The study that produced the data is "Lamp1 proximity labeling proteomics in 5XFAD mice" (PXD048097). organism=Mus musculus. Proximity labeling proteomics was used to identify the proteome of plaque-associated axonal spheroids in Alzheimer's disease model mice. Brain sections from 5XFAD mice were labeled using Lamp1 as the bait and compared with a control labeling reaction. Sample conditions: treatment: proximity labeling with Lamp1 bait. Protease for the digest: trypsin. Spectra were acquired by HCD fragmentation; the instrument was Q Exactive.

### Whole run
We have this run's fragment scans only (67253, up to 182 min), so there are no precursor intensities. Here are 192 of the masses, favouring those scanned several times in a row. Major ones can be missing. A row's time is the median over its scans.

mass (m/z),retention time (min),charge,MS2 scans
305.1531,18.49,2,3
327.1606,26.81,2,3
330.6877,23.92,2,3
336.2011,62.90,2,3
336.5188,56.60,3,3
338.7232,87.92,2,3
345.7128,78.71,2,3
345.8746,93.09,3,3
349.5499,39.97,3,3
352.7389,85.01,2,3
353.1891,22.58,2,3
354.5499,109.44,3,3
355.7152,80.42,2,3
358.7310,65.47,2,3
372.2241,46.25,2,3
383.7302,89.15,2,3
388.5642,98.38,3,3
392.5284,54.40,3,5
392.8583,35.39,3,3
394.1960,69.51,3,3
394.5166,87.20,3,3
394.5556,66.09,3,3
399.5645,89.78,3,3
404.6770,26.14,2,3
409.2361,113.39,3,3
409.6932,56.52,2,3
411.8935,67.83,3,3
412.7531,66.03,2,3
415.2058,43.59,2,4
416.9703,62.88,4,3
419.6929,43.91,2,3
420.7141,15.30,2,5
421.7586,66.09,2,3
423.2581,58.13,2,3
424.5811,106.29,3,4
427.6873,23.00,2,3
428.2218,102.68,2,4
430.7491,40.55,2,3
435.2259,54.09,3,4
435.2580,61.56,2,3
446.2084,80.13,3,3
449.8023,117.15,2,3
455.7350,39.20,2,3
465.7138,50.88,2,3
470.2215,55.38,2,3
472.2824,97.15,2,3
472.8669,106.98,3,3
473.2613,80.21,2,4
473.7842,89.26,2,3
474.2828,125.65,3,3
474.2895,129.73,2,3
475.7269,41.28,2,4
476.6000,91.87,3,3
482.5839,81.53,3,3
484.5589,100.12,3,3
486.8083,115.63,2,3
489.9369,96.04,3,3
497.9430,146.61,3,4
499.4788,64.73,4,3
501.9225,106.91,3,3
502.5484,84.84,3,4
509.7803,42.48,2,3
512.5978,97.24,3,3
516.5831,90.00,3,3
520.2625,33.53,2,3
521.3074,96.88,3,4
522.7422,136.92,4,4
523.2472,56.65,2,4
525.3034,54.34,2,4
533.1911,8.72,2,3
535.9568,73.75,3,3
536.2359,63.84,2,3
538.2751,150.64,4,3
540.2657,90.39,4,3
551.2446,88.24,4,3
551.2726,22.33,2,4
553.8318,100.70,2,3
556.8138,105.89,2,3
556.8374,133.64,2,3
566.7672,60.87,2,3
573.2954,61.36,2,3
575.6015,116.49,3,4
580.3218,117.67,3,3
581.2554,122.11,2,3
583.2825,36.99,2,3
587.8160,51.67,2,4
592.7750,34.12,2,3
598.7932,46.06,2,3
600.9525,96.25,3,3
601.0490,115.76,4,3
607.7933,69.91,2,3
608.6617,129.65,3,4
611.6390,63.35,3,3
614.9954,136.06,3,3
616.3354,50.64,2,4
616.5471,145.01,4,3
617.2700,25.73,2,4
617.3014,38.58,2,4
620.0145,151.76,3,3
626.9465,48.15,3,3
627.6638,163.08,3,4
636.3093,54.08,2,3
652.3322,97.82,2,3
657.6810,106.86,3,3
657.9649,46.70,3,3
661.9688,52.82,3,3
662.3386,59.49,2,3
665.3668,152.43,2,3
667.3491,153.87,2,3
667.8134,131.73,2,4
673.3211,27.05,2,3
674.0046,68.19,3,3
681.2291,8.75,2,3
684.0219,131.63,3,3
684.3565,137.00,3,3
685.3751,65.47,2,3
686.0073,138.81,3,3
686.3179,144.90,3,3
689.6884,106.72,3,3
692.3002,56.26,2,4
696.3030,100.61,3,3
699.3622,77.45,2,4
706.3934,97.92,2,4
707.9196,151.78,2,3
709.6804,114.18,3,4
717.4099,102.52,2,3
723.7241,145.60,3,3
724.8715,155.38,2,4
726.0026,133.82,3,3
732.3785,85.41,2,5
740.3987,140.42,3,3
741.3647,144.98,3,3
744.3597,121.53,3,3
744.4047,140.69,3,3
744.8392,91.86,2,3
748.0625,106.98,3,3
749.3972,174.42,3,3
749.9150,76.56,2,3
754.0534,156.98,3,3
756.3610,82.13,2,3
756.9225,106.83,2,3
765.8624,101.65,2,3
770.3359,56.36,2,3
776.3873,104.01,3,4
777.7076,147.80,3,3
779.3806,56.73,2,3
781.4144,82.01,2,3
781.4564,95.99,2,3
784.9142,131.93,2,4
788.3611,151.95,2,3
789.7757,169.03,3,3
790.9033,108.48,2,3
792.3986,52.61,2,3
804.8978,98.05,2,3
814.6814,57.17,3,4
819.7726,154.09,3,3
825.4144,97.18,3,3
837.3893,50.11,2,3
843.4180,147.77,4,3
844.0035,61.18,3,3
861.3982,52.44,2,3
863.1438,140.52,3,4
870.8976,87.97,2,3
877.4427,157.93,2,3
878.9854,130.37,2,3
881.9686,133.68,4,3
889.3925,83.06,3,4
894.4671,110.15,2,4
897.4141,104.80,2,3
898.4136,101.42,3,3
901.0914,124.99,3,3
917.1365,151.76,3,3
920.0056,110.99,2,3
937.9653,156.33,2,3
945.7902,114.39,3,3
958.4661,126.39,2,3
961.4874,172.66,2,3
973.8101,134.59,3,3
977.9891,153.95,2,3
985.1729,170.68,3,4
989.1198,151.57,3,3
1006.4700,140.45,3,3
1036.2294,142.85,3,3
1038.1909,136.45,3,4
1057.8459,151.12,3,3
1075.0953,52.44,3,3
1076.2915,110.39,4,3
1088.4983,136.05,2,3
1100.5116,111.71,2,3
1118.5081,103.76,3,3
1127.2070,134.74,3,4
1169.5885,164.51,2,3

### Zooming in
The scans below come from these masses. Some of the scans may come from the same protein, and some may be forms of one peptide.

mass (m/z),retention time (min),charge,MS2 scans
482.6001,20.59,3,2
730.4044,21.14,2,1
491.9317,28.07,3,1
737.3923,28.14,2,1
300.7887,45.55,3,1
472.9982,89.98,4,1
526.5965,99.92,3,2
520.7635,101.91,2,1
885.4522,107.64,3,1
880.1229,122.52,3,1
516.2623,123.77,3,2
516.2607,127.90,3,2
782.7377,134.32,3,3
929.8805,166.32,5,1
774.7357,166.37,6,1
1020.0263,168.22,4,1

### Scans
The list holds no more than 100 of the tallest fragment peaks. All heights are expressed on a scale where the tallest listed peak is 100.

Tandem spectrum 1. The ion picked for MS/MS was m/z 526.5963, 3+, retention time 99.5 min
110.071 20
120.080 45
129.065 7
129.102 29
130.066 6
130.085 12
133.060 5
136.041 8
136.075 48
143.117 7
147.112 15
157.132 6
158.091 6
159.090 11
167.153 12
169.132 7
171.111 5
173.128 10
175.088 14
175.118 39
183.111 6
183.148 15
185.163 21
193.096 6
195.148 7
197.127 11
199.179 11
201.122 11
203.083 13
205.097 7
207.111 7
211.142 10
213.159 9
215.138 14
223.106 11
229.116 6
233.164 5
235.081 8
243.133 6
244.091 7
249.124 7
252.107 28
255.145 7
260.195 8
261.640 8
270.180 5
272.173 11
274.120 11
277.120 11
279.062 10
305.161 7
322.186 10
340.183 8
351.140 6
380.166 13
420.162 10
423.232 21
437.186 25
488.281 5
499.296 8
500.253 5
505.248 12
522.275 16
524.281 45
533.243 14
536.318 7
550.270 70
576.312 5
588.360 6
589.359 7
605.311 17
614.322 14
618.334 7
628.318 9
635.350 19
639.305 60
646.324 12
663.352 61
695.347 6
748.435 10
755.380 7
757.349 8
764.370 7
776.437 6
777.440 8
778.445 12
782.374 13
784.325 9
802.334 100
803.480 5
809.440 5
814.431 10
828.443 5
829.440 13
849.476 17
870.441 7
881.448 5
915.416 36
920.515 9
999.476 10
Possible sequences: {"NHQGLLLM(+31.99)DTTFR": 0.90}
Annotation: [(175.118, "y1 +R"), (322.186, "y2 +F"), (423.232, "y3 +T"), (524.281, "y4 +T"), (639.305, "y5 +D"), (802.334, "y6 +M(+31.99)"), (915.416, "y7 +L"), (252.107, "b2 +NH"), (380.166, "b3 +Q"), (437.186, "b4 +G"), (550.270, "b5 +L"), (663.352, "b6 +L"), (776.437, "b7 +L"), (158.091, "y1-NH3"), (305.161, "y2-NH3"), (784.325, "y6-H2O"), (235.081, "b2-NH3"), (420.162, "b4-NH3"), (533.243, "b5-NH3"), (646.324, "b6-NH3"), (522.275, "a5"), (143.117, "internal GL-CO"), (171.111, "internal GL"), (249.124, "internal TF"), (277.120, "internal LM(+31.99)"), (279.062, "internal M(+31.99)D"), (110.071, "Imm-H"), (120.080, "Imm-F")]

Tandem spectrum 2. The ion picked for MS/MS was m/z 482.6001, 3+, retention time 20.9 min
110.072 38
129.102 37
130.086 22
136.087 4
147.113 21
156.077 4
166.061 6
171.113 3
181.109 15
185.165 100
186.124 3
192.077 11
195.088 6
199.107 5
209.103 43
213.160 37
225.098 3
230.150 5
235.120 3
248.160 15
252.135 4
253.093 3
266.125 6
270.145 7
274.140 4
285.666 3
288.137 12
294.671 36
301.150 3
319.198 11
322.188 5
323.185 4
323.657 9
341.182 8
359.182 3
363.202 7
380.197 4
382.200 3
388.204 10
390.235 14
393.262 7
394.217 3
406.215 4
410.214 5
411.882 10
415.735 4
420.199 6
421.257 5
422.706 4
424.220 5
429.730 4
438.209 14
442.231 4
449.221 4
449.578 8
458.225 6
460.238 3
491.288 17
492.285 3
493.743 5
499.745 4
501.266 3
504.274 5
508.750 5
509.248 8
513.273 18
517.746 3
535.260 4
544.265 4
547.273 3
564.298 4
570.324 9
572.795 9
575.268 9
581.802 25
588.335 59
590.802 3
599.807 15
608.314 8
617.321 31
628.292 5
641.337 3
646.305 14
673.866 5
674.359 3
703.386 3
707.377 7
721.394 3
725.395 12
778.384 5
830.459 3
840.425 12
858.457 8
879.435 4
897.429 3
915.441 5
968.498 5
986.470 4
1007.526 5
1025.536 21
Possible sequences: {"VIAHGKDHPTAATK": 0.99}
Annotation: [(147.113, "y1 +K"), (248.160, "y2 +T"), (319.198, "y3 +A"), (390.235, "y4 +A"), (588.335, "y6 +PT"), (294.671, "y6 2+"), (725.395, "y7 +H"), (363.202, "y7 2+"), (840.425, "y8 +D"), (1025.536, "y10 +GK"), (513.273, "y10 2+"), (581.802, "y11 2+ +H"), (388.204, "y11 3+"), (617.321, "y12 2+ +A"), (411.882, "y12 3+"), (673.866, "y13 2+ +I"), (449.578, "y13 3+"), (213.160, "b2 +VI"), (421.257, "b4 +AH"), (721.394, "b7 +GKD"), (858.457, "b8 +H"), (429.730, "b8 2+"), (564.298, "b11 2+ +PTA"), (129.102, "y1-H2O"), (130.086, "y1-NH3"), (230.150, "y2-H2O"), (570.324, "y6-H2O"), (285.666, "y6-H2O 2+"), (707.377, "y7-H2O"), (1007.526, "y10-H2O"), (572.795, "y11-H2O 2+"), (608.314, "y12-H2O 2+"), (703.386, "b7-H2O"), (641.337, "b13-H2O 2+"), (185.165, "a2"), (393.262, "a4"), (830.459, "a8"), (171.113, "internal PT-CO"), (181.109, "internal AH-CO"), (186.124, "internal GK"), (195.088, "internal HG"), (199.107, "internal PT"), (209.103, "internal AH"), (225.098, "internal DH-CO"), (235.120, "internal HP"), (252.135, "internal PTA-H2O"), (253.093, "internal DH"), (266.125, "internal AHG"), (270.145, "internal PTA"), (301.150, "internal GKD"), (322.188, "internal IAH"), (323.185, "internal HGK"), (341.182, "internal PTAA"), (394.217, "internal AHGK"), (438.209, "internal HGKD"), (442.231, "internal PTAAT"), (110.072, "Imm-H")]

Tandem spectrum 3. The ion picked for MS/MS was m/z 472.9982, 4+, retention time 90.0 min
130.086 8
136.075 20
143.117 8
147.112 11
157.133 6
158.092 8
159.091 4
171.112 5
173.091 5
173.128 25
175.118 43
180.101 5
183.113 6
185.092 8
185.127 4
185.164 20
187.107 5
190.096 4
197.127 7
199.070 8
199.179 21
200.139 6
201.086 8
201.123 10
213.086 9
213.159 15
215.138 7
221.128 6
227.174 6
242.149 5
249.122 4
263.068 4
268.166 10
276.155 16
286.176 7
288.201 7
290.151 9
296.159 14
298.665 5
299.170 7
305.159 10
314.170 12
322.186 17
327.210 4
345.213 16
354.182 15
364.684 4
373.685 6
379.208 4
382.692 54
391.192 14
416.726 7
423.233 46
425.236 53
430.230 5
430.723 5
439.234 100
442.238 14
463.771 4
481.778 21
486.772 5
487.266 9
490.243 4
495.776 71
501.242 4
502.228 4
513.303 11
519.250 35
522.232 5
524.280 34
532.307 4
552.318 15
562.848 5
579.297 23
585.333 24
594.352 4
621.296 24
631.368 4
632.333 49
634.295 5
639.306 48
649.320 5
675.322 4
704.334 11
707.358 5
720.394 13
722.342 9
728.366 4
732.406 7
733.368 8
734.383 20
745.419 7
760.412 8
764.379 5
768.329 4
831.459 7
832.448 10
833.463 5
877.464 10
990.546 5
Compared with scan 1, the neutral mass is about 311.20 Da heavier. Shared peaks include scan 1's y1, y2, y3, y4 and y5.
Possible sequences: {"AVRN(+0.98)HQGLLLM(+15.99)DTTFR": 0.98}
Annotation: [(175.118, "y1 +R"), (322.186, "y2 +F"), (423.233, "y3 +T"), (524.280, "y4 +T"), (639.306, "y5 +D"), (171.112, "b2 +AV"), (327.210, "b3 +R"), (442.238, "b4 +N(+0.98)"), (579.297, "b5 +H"), (290.151, "b5 2+"), (707.358, "b6 +Q"), (354.182, "b6 2+"), (764.379, "b7 +G"), (382.692, "b7 2+"), (877.464, "b8 +L"), (439.234, "b8 2+"), (990.546, "b9 +L"), (495.776, "b9 2+"), (552.318, "b10 2+ +L"), (158.092, "y1-NH3"), (305.159, "y2-NH3"), (621.296, "y5-H2O"), (722.342, "y6-CH4SO"), (768.329, "y6-H2O"), (373.685, "b7-H2O 2+"), (430.230, "b8-H2O 2+"), (430.723, "b8-NH3 2+"), (486.772, "b9-H2O 2+"), (487.266, "b9-NH3 2+"), (143.117, "a2"), (199.179, "internal LL-CO"), (221.128, "internal TF-CO"), (227.174, "internal LL"), (249.122, "internal TF"), (263.068, "internal M(+15.99)D"), (299.170, "internal QGL")]

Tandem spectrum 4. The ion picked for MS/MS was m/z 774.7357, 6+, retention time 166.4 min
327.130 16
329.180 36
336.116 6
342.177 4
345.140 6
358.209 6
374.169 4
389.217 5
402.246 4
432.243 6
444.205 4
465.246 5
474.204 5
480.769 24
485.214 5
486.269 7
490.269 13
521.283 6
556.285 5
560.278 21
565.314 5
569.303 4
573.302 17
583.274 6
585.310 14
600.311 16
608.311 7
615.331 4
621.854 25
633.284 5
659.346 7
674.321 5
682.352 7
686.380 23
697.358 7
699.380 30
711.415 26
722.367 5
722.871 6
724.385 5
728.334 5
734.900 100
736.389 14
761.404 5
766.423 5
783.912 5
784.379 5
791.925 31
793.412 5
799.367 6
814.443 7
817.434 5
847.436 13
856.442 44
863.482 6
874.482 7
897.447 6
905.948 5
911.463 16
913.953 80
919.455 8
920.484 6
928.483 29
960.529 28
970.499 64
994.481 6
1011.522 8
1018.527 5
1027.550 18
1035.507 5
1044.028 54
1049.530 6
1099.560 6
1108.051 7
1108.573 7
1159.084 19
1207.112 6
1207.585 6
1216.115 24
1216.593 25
Possible sequences: {"TNIPFLQNVLNNQQFLAGTVDTQFIDENPELFQLRPAQNR": 0.90}
Annotation: [(585.310, "y5"), (565.314, "y9 2+"), (621.854, "y10 2+ +L"), (734.900, "y12 2+ +PE"), (490.269, "y12 3+"), (791.925, "y13 2+ +N"), (856.442, "y14 2+ +E"), (913.953, "y15 2+ +D"), (970.499, "y16 2+ +I"), (1044.028, "y17 2+ +F"), (1108.051, "y18 2+ +Q"), (1216.115, "y20 2+ +DT"), (329.180, "b3 +TNI"), (573.302, "b5 +PF"), (686.380, "b6 +L"), (814.443, "b7 +Q"), (928.483, "b8 +N"), (1027.550, "b9 +V"), (724.385, "y6-NH3"), (847.436, "y14-H2O 2+"), (1035.507, "y17-NH3 2+"), (1099.560, "y18-NH3 2+"), (1207.585, "y20-NH3 2+"), (911.463, "b8-NH3"), (327.130, "internal DTQ-H2O"), (342.177, "internal QNV"), (345.140, "internal DTQ"), (358.209, "internal IPF"), (389.217, "internal FLQ"), (444.205, "internal VDTQ"), (486.269, "internal PFLQ"), (600.311, "internal PFLQN"), (699.380, "internal PFLQNV")]

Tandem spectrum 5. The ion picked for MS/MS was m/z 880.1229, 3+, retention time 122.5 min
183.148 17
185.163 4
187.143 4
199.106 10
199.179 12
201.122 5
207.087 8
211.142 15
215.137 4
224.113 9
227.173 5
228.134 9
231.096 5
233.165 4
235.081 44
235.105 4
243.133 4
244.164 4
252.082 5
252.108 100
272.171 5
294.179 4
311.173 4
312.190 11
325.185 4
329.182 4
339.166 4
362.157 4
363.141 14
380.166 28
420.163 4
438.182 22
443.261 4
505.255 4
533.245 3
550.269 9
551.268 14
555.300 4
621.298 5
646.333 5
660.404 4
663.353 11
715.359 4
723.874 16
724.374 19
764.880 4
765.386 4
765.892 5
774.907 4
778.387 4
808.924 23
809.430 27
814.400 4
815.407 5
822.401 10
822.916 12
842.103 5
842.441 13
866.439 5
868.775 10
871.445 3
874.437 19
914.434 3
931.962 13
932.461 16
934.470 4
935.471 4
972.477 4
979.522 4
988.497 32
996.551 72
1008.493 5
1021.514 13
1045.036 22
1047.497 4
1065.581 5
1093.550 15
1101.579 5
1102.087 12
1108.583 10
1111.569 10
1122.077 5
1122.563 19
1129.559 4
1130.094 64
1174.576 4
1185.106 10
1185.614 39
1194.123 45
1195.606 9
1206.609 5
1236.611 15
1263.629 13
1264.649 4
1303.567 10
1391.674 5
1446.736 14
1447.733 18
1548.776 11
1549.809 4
Compared with scan 1, this peptide measures about 1060.58 Da heavier. Recurring here: scan 1's b2, b3, b5 and b6.
Possible sequences: {"NHQGLLLMDTTFRDAHQSLLATR": 0.99}
Annotation: [(660.404, "y6"), (996.551, "y9 +AHQ"), (1111.569, "y10 +D"), (808.924, "y14 2+"), (866.439, "y15 2+ +D"), (931.962, "y16 2+ +M"), (988.497, "y17 2+ +L"), (1045.036, "y18 2+ +L"), (1101.579, "y19 2+ +L"), (1130.094, "y20 2+ +G"), (1194.123, "y21 2+ +Q"), (842.103, "y22 3+ +H"), (252.108, "b2 +NH"), (380.166, "b3 +Q"), (550.269, "b5 +GL"), (663.353, "b6 +L"), (443.261, "y4-NH3"), (979.522, "y9-NH3"), (1185.106, "y21-H2O 2+"), (1185.614, "y21-NH3 2+"), (235.081, "b2-NH3"), (362.157, "b3-H2O"), (363.141, "b3-NH3"), (420.163, "b4-NH3"), (533.245, "b5-NH3"), (646.333, "b6-NH3"), (224.113, "a2"), (874.437, "precursor-NH3 3+"), (199.179, "internal LL-CO"), (201.122, "internal SL"), (227.173, "internal LL"), (329.182, "internal QSL"), (809.430, "y14 2+ isotope"), (842.441, "y22 3+ isotope"), (932.461, "y16 2+ isotope"), (1102.087, "y19 2+ isotope")]

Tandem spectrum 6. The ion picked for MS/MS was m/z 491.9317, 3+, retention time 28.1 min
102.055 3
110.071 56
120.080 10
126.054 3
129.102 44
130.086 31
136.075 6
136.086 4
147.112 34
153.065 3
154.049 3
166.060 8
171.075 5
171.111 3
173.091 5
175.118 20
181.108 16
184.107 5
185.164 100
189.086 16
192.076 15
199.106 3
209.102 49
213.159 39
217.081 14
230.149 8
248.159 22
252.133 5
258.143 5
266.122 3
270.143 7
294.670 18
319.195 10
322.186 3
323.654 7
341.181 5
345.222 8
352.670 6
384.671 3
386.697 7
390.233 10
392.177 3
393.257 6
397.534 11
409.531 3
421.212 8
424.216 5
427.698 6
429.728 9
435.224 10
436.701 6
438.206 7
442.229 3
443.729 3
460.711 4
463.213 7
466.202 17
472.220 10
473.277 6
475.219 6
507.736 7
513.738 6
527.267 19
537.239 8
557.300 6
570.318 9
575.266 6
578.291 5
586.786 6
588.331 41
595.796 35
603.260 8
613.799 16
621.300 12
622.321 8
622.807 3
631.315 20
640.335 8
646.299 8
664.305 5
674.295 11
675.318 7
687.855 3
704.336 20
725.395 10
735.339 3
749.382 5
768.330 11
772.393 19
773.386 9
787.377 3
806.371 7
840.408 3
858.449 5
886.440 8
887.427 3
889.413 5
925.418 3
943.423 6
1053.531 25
Against scan 2, this peptide measures about 27.99 Da heavier. Recurring here: that scan's y1, y2, y3, y4, y6, y6 2+, y7 and y8. Shifted by that mass, divided by the ion's charge: scan 2's b8 to 886.440, b8 2+ to 443.729, b11 2+ to 578.291, y10 to 1053.531, y10 2+ to 527.267.
Possible sequences: {"VIAHGK(+27.99)DHPTAATK": 0.90}
Annotation: [(147.112, "y1 +K"), (248.159, "y2 +T"), (319.195, "y3 +A"), (390.233, "y4 +A"), (588.331, "y6 +PT"), (294.670, "y6 2+"), (725.395, "y7 +H"), (840.408, "y8 +D"), (1053.531, "y10 +GK(+27.99)"), (527.267, "y10 2+"), (595.796, "y11 2+ +H"), (397.534, "y11 3+"), (631.315, "y12 2+ +A"), (421.212, "y12 3+"), (687.855, "y13 2+ +I"), (213.159, "b2 +VI"), (886.440, "b8"), (443.729, "b8 2+"), (578.291, "b11 2+ +PTA"), (129.102, "y1-H2O"), (130.086, "y1-NH3"), (230.149, "y2-H2O"), (570.318, "y6-H2O"), (586.786, "y11-H2O 2+"), (622.807, "y12-NH3 2+"), (185.164, "a2"), (858.449, "a8"), (171.111, "internal PT-CO"), (173.091, "internal TA"), (181.108, "internal AH-CO"), (199.106, "internal PT"), (209.102, "internal AH"), (252.133, "internal PTA-H2O"), (266.122, "internal AHG"), (270.143, "internal PTA"), (322.186, "internal IAH"), (341.181, "internal PTAA"), (442.229, "internal PTAAT"), (466.202, "internal HGK(+27.99)D"), (110.071, "Imm-H")]

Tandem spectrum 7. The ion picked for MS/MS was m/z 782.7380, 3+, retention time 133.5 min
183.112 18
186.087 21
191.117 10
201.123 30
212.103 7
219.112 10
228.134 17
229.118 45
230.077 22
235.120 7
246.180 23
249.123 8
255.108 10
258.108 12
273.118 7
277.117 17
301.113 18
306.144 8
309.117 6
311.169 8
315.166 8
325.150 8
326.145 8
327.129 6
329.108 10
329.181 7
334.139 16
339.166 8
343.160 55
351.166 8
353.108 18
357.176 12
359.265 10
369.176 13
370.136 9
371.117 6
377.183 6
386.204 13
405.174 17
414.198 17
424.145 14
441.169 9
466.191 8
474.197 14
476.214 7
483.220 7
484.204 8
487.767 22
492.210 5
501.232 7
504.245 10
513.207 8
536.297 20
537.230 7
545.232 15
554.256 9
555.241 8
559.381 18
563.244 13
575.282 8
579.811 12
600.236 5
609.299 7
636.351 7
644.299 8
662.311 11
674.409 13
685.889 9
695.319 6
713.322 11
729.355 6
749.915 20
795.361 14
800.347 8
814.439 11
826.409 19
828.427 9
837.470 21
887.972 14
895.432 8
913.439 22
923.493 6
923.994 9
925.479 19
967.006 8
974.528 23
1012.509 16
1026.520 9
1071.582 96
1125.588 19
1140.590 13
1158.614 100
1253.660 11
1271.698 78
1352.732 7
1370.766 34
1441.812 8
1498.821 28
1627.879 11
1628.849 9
Possible sequences: {"LDNASAFQ(+0.98)GAVISPHYDSLLVK": 0.99}
Annotation: [(246.180, "y2 +VK"), (359.265, "y3 +L"), (559.381, "y5 +SL"), (674.409, "y6 +D"), (837.470, "y7 +Y"), (974.528, "y8 +H"), (487.767, "y8 2+"), (1071.582, "y9 +P"), (536.297, "y9 2+"), (1158.614, "y10 +S"), (579.811, "y10 2+"), (1271.698, "y11 +I"), (636.351, "y11 2+"), (1370.766, "y12 +V"), (685.889, "y12 2+"), (1441.812, "y13 +A"), (1498.821, "y14 +G"), (749.915, "y14 2+"), (1627.879, "y15 +Q(+0.98)"), (814.439, "y15 2+"), (887.972, "y16 2+ +F"), (923.493, "y17 2+ +A"), (967.006, "y18 2+ +S"), (229.118, "b2 +LD"), (343.160, "b3 +N"), (414.198, "b4 +A"), (501.232, "b5 +S"), (325.150, "b3-H2O"), (483.220, "b5-H2O"), (484.204, "b5-NH3"), (554.256, "b6-H2O"), (555.241, "b6-NH3"), (201.123, "a2"), (315.166, "a3"), (386.204, "a4"), (186.087, "internal NA"), (191.117, "internal AF-CO"), (219.112, "internal AF"), (228.134, "internal GAV"), (230.077, "internal DN"), (235.120, "internal PH"), (249.123, "internal FQ(+0.98)-CO"), (255.108, "internal NAS-H2O"), (258.108, "internal Q(+0.98)GA"), (273.118, "internal NAS"), (277.117, "internal FQ(+0.98)"), (301.113, "internal DNA"), (306.144, "internal SAF"), (334.139, "internal FQ(+0.98)G"), (357.176, "internal Q(+0.98)GAV"), (377.183, "internal ASAF"), (405.174, "internal AFQ(+0.98)G"), (513.207, "internal PHYD"), (713.322, "internal PHYDSL"), (923.994, "y17 2+ isotope")]

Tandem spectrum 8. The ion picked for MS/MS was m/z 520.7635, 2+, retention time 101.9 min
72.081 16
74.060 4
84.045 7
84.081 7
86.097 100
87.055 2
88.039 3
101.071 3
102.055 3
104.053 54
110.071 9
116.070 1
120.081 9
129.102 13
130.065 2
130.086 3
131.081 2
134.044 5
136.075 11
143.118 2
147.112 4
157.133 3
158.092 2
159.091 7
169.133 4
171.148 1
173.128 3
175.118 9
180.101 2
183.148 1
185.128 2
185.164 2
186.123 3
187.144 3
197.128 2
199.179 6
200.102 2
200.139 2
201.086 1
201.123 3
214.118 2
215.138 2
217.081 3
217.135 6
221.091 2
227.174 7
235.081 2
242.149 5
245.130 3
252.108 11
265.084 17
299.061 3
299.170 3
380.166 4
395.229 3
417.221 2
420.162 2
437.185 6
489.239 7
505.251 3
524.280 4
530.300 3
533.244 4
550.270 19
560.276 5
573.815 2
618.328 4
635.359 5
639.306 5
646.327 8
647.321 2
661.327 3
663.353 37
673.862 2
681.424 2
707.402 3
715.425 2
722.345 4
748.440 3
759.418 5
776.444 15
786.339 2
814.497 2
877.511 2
Compared with scan 5, the neutral mass is about 1597.83 Da lighter. Shared peaks include that scan's b2, b3, b5 and b6.
Possible sequences: {"NHQGLLLMD": 0.99}
Annotation: [(134.044, "y1 +D"), (265.084, "y2 +M"), (252.108, "b2 +NH"), (380.166, "b3 +Q"), (437.185, "b4 +G"), (550.270, "b5 +L"), (663.353, "b6 +L"), (776.444, "b7 +L"), (235.081, "b2-NH3"), (420.162, "b4-NH3"), (533.244, "b5-NH3"), (646.327, "b6-NH3"), (759.418, "b7-NH3"), (87.055, "a1"), (635.359, "a6"), (748.440, "a7"), (199.179, "internal LL-CO"), (217.135, "internal LM-CO"), (227.174, "internal LL"), (245.130, "internal LM"), (299.170, "internal QGL"), (84.045, "Imm-Q-NH3"), (86.097, "Imm-L/I"), (88.039, "Imm-D"), (101.071, "Imm-Q"), (104.053, "Imm-M"), (110.071, "Imm-H")]

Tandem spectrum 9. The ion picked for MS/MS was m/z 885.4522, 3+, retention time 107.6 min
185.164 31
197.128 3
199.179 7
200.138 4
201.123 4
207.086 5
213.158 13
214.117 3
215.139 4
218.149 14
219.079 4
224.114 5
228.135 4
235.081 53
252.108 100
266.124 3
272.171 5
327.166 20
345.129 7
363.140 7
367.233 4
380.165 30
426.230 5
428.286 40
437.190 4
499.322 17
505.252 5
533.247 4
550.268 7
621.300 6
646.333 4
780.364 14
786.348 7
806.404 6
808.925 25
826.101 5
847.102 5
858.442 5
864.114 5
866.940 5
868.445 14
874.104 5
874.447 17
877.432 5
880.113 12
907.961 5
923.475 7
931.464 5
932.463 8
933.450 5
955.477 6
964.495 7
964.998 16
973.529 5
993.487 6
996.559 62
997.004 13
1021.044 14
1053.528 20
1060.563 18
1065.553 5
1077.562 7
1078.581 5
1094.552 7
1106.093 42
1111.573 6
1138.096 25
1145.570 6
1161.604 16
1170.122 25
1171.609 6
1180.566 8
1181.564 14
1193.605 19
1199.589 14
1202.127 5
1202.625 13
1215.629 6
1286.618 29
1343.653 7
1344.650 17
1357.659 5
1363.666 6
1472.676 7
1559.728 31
Relative to scan 5, this peptide measures about 15.99 Da heavier. The peaks in common include that scan's b2, b3, b5, y9, y10 and y14 2+. Moved by the same mass, divided by the ion's charge: scan 5's y20 2+ to 1138.096, y21 2+ to 1202.127.
Possible sequences: {"NHQGLLLM(+15.99)DTTFRDAHQSLLATR": 0.90}
Annotation: [(996.559, "y9"), (1111.573, "y10 +D"), (808.925, "y14 2+"), (1138.096, "y20 2+"), (1202.127, "y21 2+ +Q"), (252.108, "b2 +NH"), (380.165, "b3 +Q"), (437.190, "b4 +G"), (550.268, "b5 +L"), (923.475, "b8 +LLM(+15.99)"), (1094.552, "y10-NH3"), (1106.093, "y20-CH4SO 2+"), (1170.122, "y21-CH4SO 2+"), (1193.605, "y21-NH3 2+"), (235.081, "b2-NH3"), (363.140, "b3-NH3"), (533.247, "b5-NH3"), (646.333, "b6-NH3"), (1145.570, "b20-H2O 2+"), (1181.564, "b21-NH3 2+"), (224.114, "a2"), (864.114, "precursor-CH4SO 3+"), (1202.625, "y21 2+ isotope")]

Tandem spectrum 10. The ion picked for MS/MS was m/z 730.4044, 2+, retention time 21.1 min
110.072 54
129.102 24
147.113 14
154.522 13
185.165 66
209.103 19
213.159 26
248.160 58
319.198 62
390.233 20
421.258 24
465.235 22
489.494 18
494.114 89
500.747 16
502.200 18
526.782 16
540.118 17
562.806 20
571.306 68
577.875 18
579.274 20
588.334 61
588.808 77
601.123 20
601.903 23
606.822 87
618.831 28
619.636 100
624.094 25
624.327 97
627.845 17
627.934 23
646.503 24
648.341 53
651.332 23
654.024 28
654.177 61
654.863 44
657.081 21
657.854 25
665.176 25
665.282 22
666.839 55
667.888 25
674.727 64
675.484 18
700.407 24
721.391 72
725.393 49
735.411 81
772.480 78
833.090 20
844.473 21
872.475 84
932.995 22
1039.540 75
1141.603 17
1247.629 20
Relative to scan 2, this peptide measures about 14.02 Da heavier. The peaks in common include that scan's b2, b4, y1, y2, y3, y4, y6 and y7. Moved by the same mass, divided by the ion's charge: scan 2's b7 to 735.411, b8 to 872.475, b11 2+ to 571.306, y10 to 1039.540, y11 2+ to 588.808.
Possible sequences: {"VIAHGK(+14.02)DHPTAATK": 0.70, "VIAHGKD(+14.02)HPTAATK": 0.15}
These differ only in where the modification sits.
Annotation for the first candidate: [(147.113, "y1 +K"), (248.160, "y2 +T"), (319.198, "y3 +A"), (390.233, "y4 +A"), (588.334, "y6 +PT"), (725.393, "y7 +H"), (1039.540, "y10 +GK(+14.02)D"), (588.808, "y11 2+ +H"), (1247.629, "y12 +A"), (624.327, "y12 2+"), (213.159, "b2 +VI"), (421.258, "b4 +AH"), (735.411, "b7 +GK(+14.02)D"), (872.475, "b8 +H"), (1141.603, "b11 +PTA"), (571.306, "b11 2+"), (606.822, "b12 2+ +A"), (129.102, "y1-H2O"), (526.782, "b10-H2O 2+"), (648.341, "b13-H2O 2+"), (185.165, "a2"), (844.473, "a8"), (721.391, "precursor-H2O 2+"), (209.103, "internal AH"), (110.072, "Imm-H")]

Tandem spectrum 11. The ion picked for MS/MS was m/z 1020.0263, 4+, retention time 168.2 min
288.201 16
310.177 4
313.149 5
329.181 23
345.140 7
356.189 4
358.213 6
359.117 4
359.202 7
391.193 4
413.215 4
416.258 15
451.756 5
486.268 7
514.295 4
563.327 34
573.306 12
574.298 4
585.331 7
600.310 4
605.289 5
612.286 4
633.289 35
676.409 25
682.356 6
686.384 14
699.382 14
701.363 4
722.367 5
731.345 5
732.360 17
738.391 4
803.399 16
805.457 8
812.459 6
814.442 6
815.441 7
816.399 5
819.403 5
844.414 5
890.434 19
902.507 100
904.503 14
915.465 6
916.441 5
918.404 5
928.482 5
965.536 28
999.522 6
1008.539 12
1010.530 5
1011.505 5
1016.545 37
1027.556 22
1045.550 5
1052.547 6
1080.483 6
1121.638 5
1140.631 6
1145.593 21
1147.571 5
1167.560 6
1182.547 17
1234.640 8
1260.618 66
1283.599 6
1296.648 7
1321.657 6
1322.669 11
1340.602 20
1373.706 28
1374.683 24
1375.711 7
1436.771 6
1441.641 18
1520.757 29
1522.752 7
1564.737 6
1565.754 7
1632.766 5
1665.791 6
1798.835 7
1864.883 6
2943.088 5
Compared with scan 4, this peptide measures about 566.29 Da lighter. The peaks in common include scan 4's b3, b5, b6, b7, b8 and b9. Moved by the same mass, divided by the ion's charge: that scan's y12 2+ to 451.756 (y7 2+ here).
Possible sequences: {"TNIPFLQNVLNNQQFLAGTVDTQFIDENPELFQLR": 0.99}
Annotation: [(288.201, "y2 +LR"), (416.258, "y3 +Q"), (563.327, "y4 +F"), (676.409, "y5 +L"), (805.457, "y6 +E"), (902.507, "y7 +P"), (451.756, "y7 2+"), (1016.545, "y8 +N"), (1145.593, "y9 +E"), (1260.618, "y10 +D"), (1373.706, "y11 +I"), (1520.757, "y12 +F"), (1864.883, "y15 +DTQ"), (329.181, "b3 +TNI"), (573.306, "b5 +PF"), (686.384, "b6 +L"), (814.442, "b7 +Q"), (928.482, "b8 +N"), (1027.556, "b9 +V"), (1140.631, "b10 +L"), (999.522, "y8-NH3"), (816.399, "y13-NH3 2+"), (1010.530, "b9-NH3"), (345.140, "internal DTQ"), (356.189, "internal LQN"), (358.213, "internal IPF"), (359.117, "internal DEN"), (486.268, "internal PFLQ"), (600.310, "internal PFLQN"), (699.382, "internal PFLQNV")]

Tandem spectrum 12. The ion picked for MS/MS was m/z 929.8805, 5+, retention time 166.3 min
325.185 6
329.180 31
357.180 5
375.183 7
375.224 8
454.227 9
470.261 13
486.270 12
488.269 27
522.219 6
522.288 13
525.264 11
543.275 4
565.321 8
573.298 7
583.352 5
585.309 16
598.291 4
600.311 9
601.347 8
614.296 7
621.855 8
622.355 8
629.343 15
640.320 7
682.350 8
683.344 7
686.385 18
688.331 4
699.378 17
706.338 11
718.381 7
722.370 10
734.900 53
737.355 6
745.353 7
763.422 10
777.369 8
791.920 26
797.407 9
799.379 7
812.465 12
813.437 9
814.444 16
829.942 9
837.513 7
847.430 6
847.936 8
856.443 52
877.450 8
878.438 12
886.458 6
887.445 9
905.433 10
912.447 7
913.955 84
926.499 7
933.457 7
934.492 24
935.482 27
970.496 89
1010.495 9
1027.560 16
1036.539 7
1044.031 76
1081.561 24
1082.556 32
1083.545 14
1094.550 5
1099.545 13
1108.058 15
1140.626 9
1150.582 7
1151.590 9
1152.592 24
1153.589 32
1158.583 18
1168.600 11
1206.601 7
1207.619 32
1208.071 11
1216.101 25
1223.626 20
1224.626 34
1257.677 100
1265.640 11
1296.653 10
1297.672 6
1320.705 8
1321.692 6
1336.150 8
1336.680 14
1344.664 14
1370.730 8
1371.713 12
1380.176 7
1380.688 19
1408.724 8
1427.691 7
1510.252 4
Possible sequences: {"TNIPFLQNVLNNQQFLAGTVDTQFIDENPELFQLRPAQNR via the M+2 peak": 0.90}
Annotation: [(585.309, "y5"), (565.321, "y9 2+"), (621.855, "y10 2+ +L"), (734.900, "y12 2+ +PE"), (791.920, "y13 2+ +N"), (856.443, "y14 2+ +E"), (913.955, "y15 2+ +D"), (970.496, "y16 2+ +I"), (1044.031, "y17 2+ +F"), (1108.058, "y18 2+ +Q"), (1158.583, "y19 2+ +T"), (1216.101, "y20 2+ +D"), (1265.640, "y21 2+ +V"), (1344.664, "y23 2+ +GT"), (1380.176, "y24 2+ +A"), (1510.252, "y26 2+ +FL"), (886.458, "y38 5+"), (329.180, "b3 +TNI"), (573.298, "b5 +PF"), (686.385, "b6 +L"), (814.444, "b7 +Q"), (1027.560, "b9 +NV"), (1140.626, "b10 +L"), (847.430, "y14-H2O 2+"), (847.936, "y14-NH3 2+"), (905.433, "y15-NH3 2+"), (1099.545, "y18-NH3 2+"), (1336.150, "y23-NH3 2+"), (797.407, "b7-NH3"), (325.185, "internal NIP"), (454.227, "internal NPEL"), (486.270, "internal PFLQ"), (600.311, "internal PFLQN"), (699.378, "internal PFLQNV"), (622.355, "y10 2+ isotope"), (1380.688, "y24 2+ isotope")]

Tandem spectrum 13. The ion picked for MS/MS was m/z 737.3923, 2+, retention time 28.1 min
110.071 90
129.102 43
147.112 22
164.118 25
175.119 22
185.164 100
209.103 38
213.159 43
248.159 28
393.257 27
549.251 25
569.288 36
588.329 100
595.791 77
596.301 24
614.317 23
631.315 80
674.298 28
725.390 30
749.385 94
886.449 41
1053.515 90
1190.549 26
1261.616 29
Same neutral mass as scan 6, at another charge and at about the same time. Shared peaks include scan 6's b8, y1, y2, y6, y7, y10, y11 2+ and y12 2+.
Possible sequences: {"VIAHGK(+27.99)DHPTAATK": 0.90}
Annotation: [(147.112, "y1 +K"), (248.159, "y2 +T"), (588.329, "y6"), (725.390, "y7 +H"), (1053.515, "y10 +GK(+27.99)D"), (595.791, "y11 2+ +H"), (1261.616, "y12 +A"), (631.315, "y12 2+"), (213.159, "b2 +VI"), (749.385, "b7"), (886.449, "b8 +H"), (129.102, "y1-H2O"), (569.288, "b11-H2O 2+"), (185.164, "a2"), (209.103, "internal AH"), (110.071, "Imm-H")]

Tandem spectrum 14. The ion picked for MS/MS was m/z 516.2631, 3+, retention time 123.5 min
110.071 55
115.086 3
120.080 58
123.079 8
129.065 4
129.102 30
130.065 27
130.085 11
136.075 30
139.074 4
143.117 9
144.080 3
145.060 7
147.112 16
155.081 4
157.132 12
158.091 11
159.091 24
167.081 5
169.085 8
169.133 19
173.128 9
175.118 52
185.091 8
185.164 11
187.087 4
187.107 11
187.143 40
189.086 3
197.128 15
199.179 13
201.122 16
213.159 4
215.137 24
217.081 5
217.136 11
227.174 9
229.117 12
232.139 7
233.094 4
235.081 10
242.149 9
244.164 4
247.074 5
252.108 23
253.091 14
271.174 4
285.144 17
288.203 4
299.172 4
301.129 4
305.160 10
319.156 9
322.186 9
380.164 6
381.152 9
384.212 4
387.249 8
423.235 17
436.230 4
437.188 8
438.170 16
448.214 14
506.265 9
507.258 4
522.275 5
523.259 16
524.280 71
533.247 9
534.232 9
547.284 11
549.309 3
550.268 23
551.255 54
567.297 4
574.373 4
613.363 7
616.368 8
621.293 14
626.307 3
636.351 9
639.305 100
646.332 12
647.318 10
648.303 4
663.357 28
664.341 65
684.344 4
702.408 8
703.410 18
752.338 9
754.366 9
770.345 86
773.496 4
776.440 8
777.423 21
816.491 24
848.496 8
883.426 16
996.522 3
Compared with scan 1, this peptide measures about 31.00 Da lighter. Shared peaks include scan 1's b2, y1, y2, y3, y4 and y5.
Possible sequences: {"NHQ(+0.98)GLLLMDTTFR": 0.75, "N(+0.98)HQGLLLMDTTFR": 0.20}
These differ only in where the modification sits.
Annotation for the first candidate: [(175.118, "y1 +R"), (322.186, "y2 +F"), (423.235, "y3 +T"), (524.280, "y4 +T"), (639.305, "y5 +D"), (770.345, "y6 +M"), (883.426, "y7 +L"), (996.522, "y8 +L"), (252.108, "b2 +NH"), (381.152, "b3 +Q(+0.98)"), (438.170, "b4 +G"), (551.255, "b5 +L"), (664.341, "b6 +L"), (777.423, "b7 +L"), (158.091, "y1-NH3"), (305.160, "y2-NH3"), (506.265, "y4-H2O"), (507.258, "y4-NH3"), (621.293, "y5-H2O"), (752.338, "y6-H2O"), (235.081, "b2-NH3"), (533.247, "b5-H2O"), (534.232, "b5-NH3"), (646.332, "b6-H2O"), (647.318, "b6-NH3"), (523.259, "a5"), (189.086, "internal DT-CO"), (199.179, "internal LL-CO"), (217.081, "internal DT"), (227.174, "internal LL"), (247.074, "internal MD"), (110.071, "Imm-H"), (120.080, "Imm-F")]

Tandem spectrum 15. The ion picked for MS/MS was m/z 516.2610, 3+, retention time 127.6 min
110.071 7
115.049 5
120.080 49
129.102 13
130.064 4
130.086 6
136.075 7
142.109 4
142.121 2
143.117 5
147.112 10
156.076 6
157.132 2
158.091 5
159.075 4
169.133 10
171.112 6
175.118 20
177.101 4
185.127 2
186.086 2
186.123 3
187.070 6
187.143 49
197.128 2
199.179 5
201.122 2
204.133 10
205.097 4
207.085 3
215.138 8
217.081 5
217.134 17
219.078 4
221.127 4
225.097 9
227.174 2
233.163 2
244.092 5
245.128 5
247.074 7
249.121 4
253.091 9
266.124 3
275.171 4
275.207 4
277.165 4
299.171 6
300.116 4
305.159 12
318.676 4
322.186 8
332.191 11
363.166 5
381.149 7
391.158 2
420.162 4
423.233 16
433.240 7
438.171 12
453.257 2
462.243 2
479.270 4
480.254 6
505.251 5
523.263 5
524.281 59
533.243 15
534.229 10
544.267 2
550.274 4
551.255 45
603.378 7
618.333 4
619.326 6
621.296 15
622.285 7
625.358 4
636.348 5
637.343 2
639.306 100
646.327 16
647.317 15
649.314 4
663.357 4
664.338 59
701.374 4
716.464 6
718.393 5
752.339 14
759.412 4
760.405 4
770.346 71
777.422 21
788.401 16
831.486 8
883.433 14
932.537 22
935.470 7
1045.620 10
Against scan 1, the neutral mass is about 31.01 Da lighter. The peaks in common include that scan's y1, y2, y3, y4 and y5.
Possible sequences: {"N(+0.98)HQGLLLMDTTFR": 0.95}
Annotation: [(175.118, "y1 +R"), (322.186, "y2 +F"), (423.233, "y3 +T"), (524.281, "y4 +T"), (639.306, "y5 +D"), (770.346, "y6 +M"), (883.433, "y7 +L"), (253.091, "b2 +N(+0.98)H"), (381.149, "b3 +Q"), (438.171, "b4 +G"), (551.255, "b5 +L"), (664.338, "b6 +L"), (777.422, "b7 +L"), (158.091, "y1-NH3"), (305.159, "y2-NH3"), (621.296, "y5-H2O"), (622.285, "y5-NH3"), (752.339, "y6-H2O"), (420.162, "b4-H2O"), (533.243, "b5-H2O"), (534.229, "b5-NH3"), (646.327, "b6-H2O"), (647.317, "b6-NH3"), (759.412, "b7-H2O"), (225.097, "a2"), (523.263, "a5"), (636.348, "a6"), (143.117, "internal GL-CO"), (171.112, "internal GL"), (186.086, "internal QG"), (199.179, "internal LL-CO"), (217.081, "internal DT"), (217.134, "internal LM-CO"), (219.078, "internal MD-CO"), (221.127, "internal TF-CO"), (227.174, "internal LL"), (245.128, "internal LM"), (247.074, "internal MD"), (249.121, "internal TF"), (266.124, "internal HQ"), (299.171, "internal QGL"), (110.071, "Imm-H"), (120.080, "Imm-F")]

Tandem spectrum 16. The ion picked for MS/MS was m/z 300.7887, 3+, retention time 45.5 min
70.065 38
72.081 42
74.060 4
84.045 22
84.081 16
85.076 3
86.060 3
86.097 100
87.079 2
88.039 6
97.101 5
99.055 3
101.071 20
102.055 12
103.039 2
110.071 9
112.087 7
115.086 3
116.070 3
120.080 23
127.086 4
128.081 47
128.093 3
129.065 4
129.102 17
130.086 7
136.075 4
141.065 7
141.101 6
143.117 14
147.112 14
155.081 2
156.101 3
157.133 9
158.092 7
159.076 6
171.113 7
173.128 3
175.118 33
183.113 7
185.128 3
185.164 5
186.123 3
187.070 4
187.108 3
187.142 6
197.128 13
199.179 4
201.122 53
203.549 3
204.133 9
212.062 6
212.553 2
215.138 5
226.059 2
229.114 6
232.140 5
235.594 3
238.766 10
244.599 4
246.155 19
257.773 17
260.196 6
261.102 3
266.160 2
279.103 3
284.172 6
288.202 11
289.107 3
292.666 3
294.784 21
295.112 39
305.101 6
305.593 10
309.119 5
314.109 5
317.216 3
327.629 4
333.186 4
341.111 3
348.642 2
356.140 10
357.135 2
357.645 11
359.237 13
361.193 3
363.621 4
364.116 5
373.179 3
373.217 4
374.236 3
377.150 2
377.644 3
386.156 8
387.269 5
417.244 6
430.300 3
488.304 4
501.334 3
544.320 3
Possible sequences: {"EGPEGFAR + a calcium ion in place of two protons (+37.947 Da) (site open)": 0.35}
Annotation: [(175.118, "y1 +R"), (246.155, "y2 +A"), (309.119, "y5 2+ +E(+37.95)GF"), (357.645, "y6 2+ +P"), (238.766, "y6 3+"), (386.156, "y7 2+ +G"), (257.773, "y7 3+"), (187.070, "b2 +EG"), (158.092, "y1-NH3"), (348.642, "y6-H2O 2+"), (377.150, "y7-H2O 2+"), (377.644, "y7-NH3 2+"), (102.055, "a1"), (159.076, "a2"), (294.784, "precursor-H2O 3+"), (295.112, "precursor-NH3 3+"), (70.065, "Imm-P"), (84.045, "Imm-E-H2O"), (112.087, "Imm-R-NH3"), (120.080, "Imm-F")]

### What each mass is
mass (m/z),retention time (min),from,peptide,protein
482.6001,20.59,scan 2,VIAHGKDHPTAATK,Pc
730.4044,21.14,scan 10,VIAHGK(+14.02)DHPTAATK (site uncertain),Pc
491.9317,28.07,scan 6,VIAHGK(+27.99)DHPTAATK,Pc
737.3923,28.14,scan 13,VIAHGK(+27.99)DHPTAATK,Pc
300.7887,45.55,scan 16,EGPEGFAR + a calcium ion in place of two protons (+37.947 Da) (site open) (only a guess),"Pc, if the peptide is right"
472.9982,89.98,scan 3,AVRN(+0.98)HQGLLLM(+15.99)DTTFR,Pc
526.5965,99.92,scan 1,NHQGLLLM(+31.99)DTTFR,Pc
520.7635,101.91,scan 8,NHQGLLLMD,Pc
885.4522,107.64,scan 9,NHQGLLLM(+15.99)DTTFRDAHQSLLATR,Pc
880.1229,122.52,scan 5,NHQGLLLMDTTFRDAHQSLLATR,Pc
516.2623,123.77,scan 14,NHQ(+0.98)GLLLMDTTFR (site uncertain),Pc
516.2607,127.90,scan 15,N(+0.98)HQGLLLMDTTFR,Pc
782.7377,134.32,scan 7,LDNASAFQ(+0.98)GAVISPHYDSLLVK,Pc
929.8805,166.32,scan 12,TNIPFLQNVLNNQQFLAGTVDTQFIDENPELFQLRPAQNR via the M+2 peak,Pc
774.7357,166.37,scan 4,TNIPFLQNVLNNQQFLAGTVDTQFIDENPELFQLRPAQNR,Pc
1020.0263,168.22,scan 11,TNIPFLQNVLNNQQFLAGTVDTQFIDENPELFQLR,Pc

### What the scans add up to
- Scans 1, 2, 3, 4, 5, 6, 7, 8, 9, 10, 11, 12, 13, 14 and 15: 8 peptides of Pyruvate carboxylase, mitochondrial (Pc, Q05920). These scans cover residues 407-442, 457-496 and 556-581 of its 1178 residues. Scan 16 may belong here too.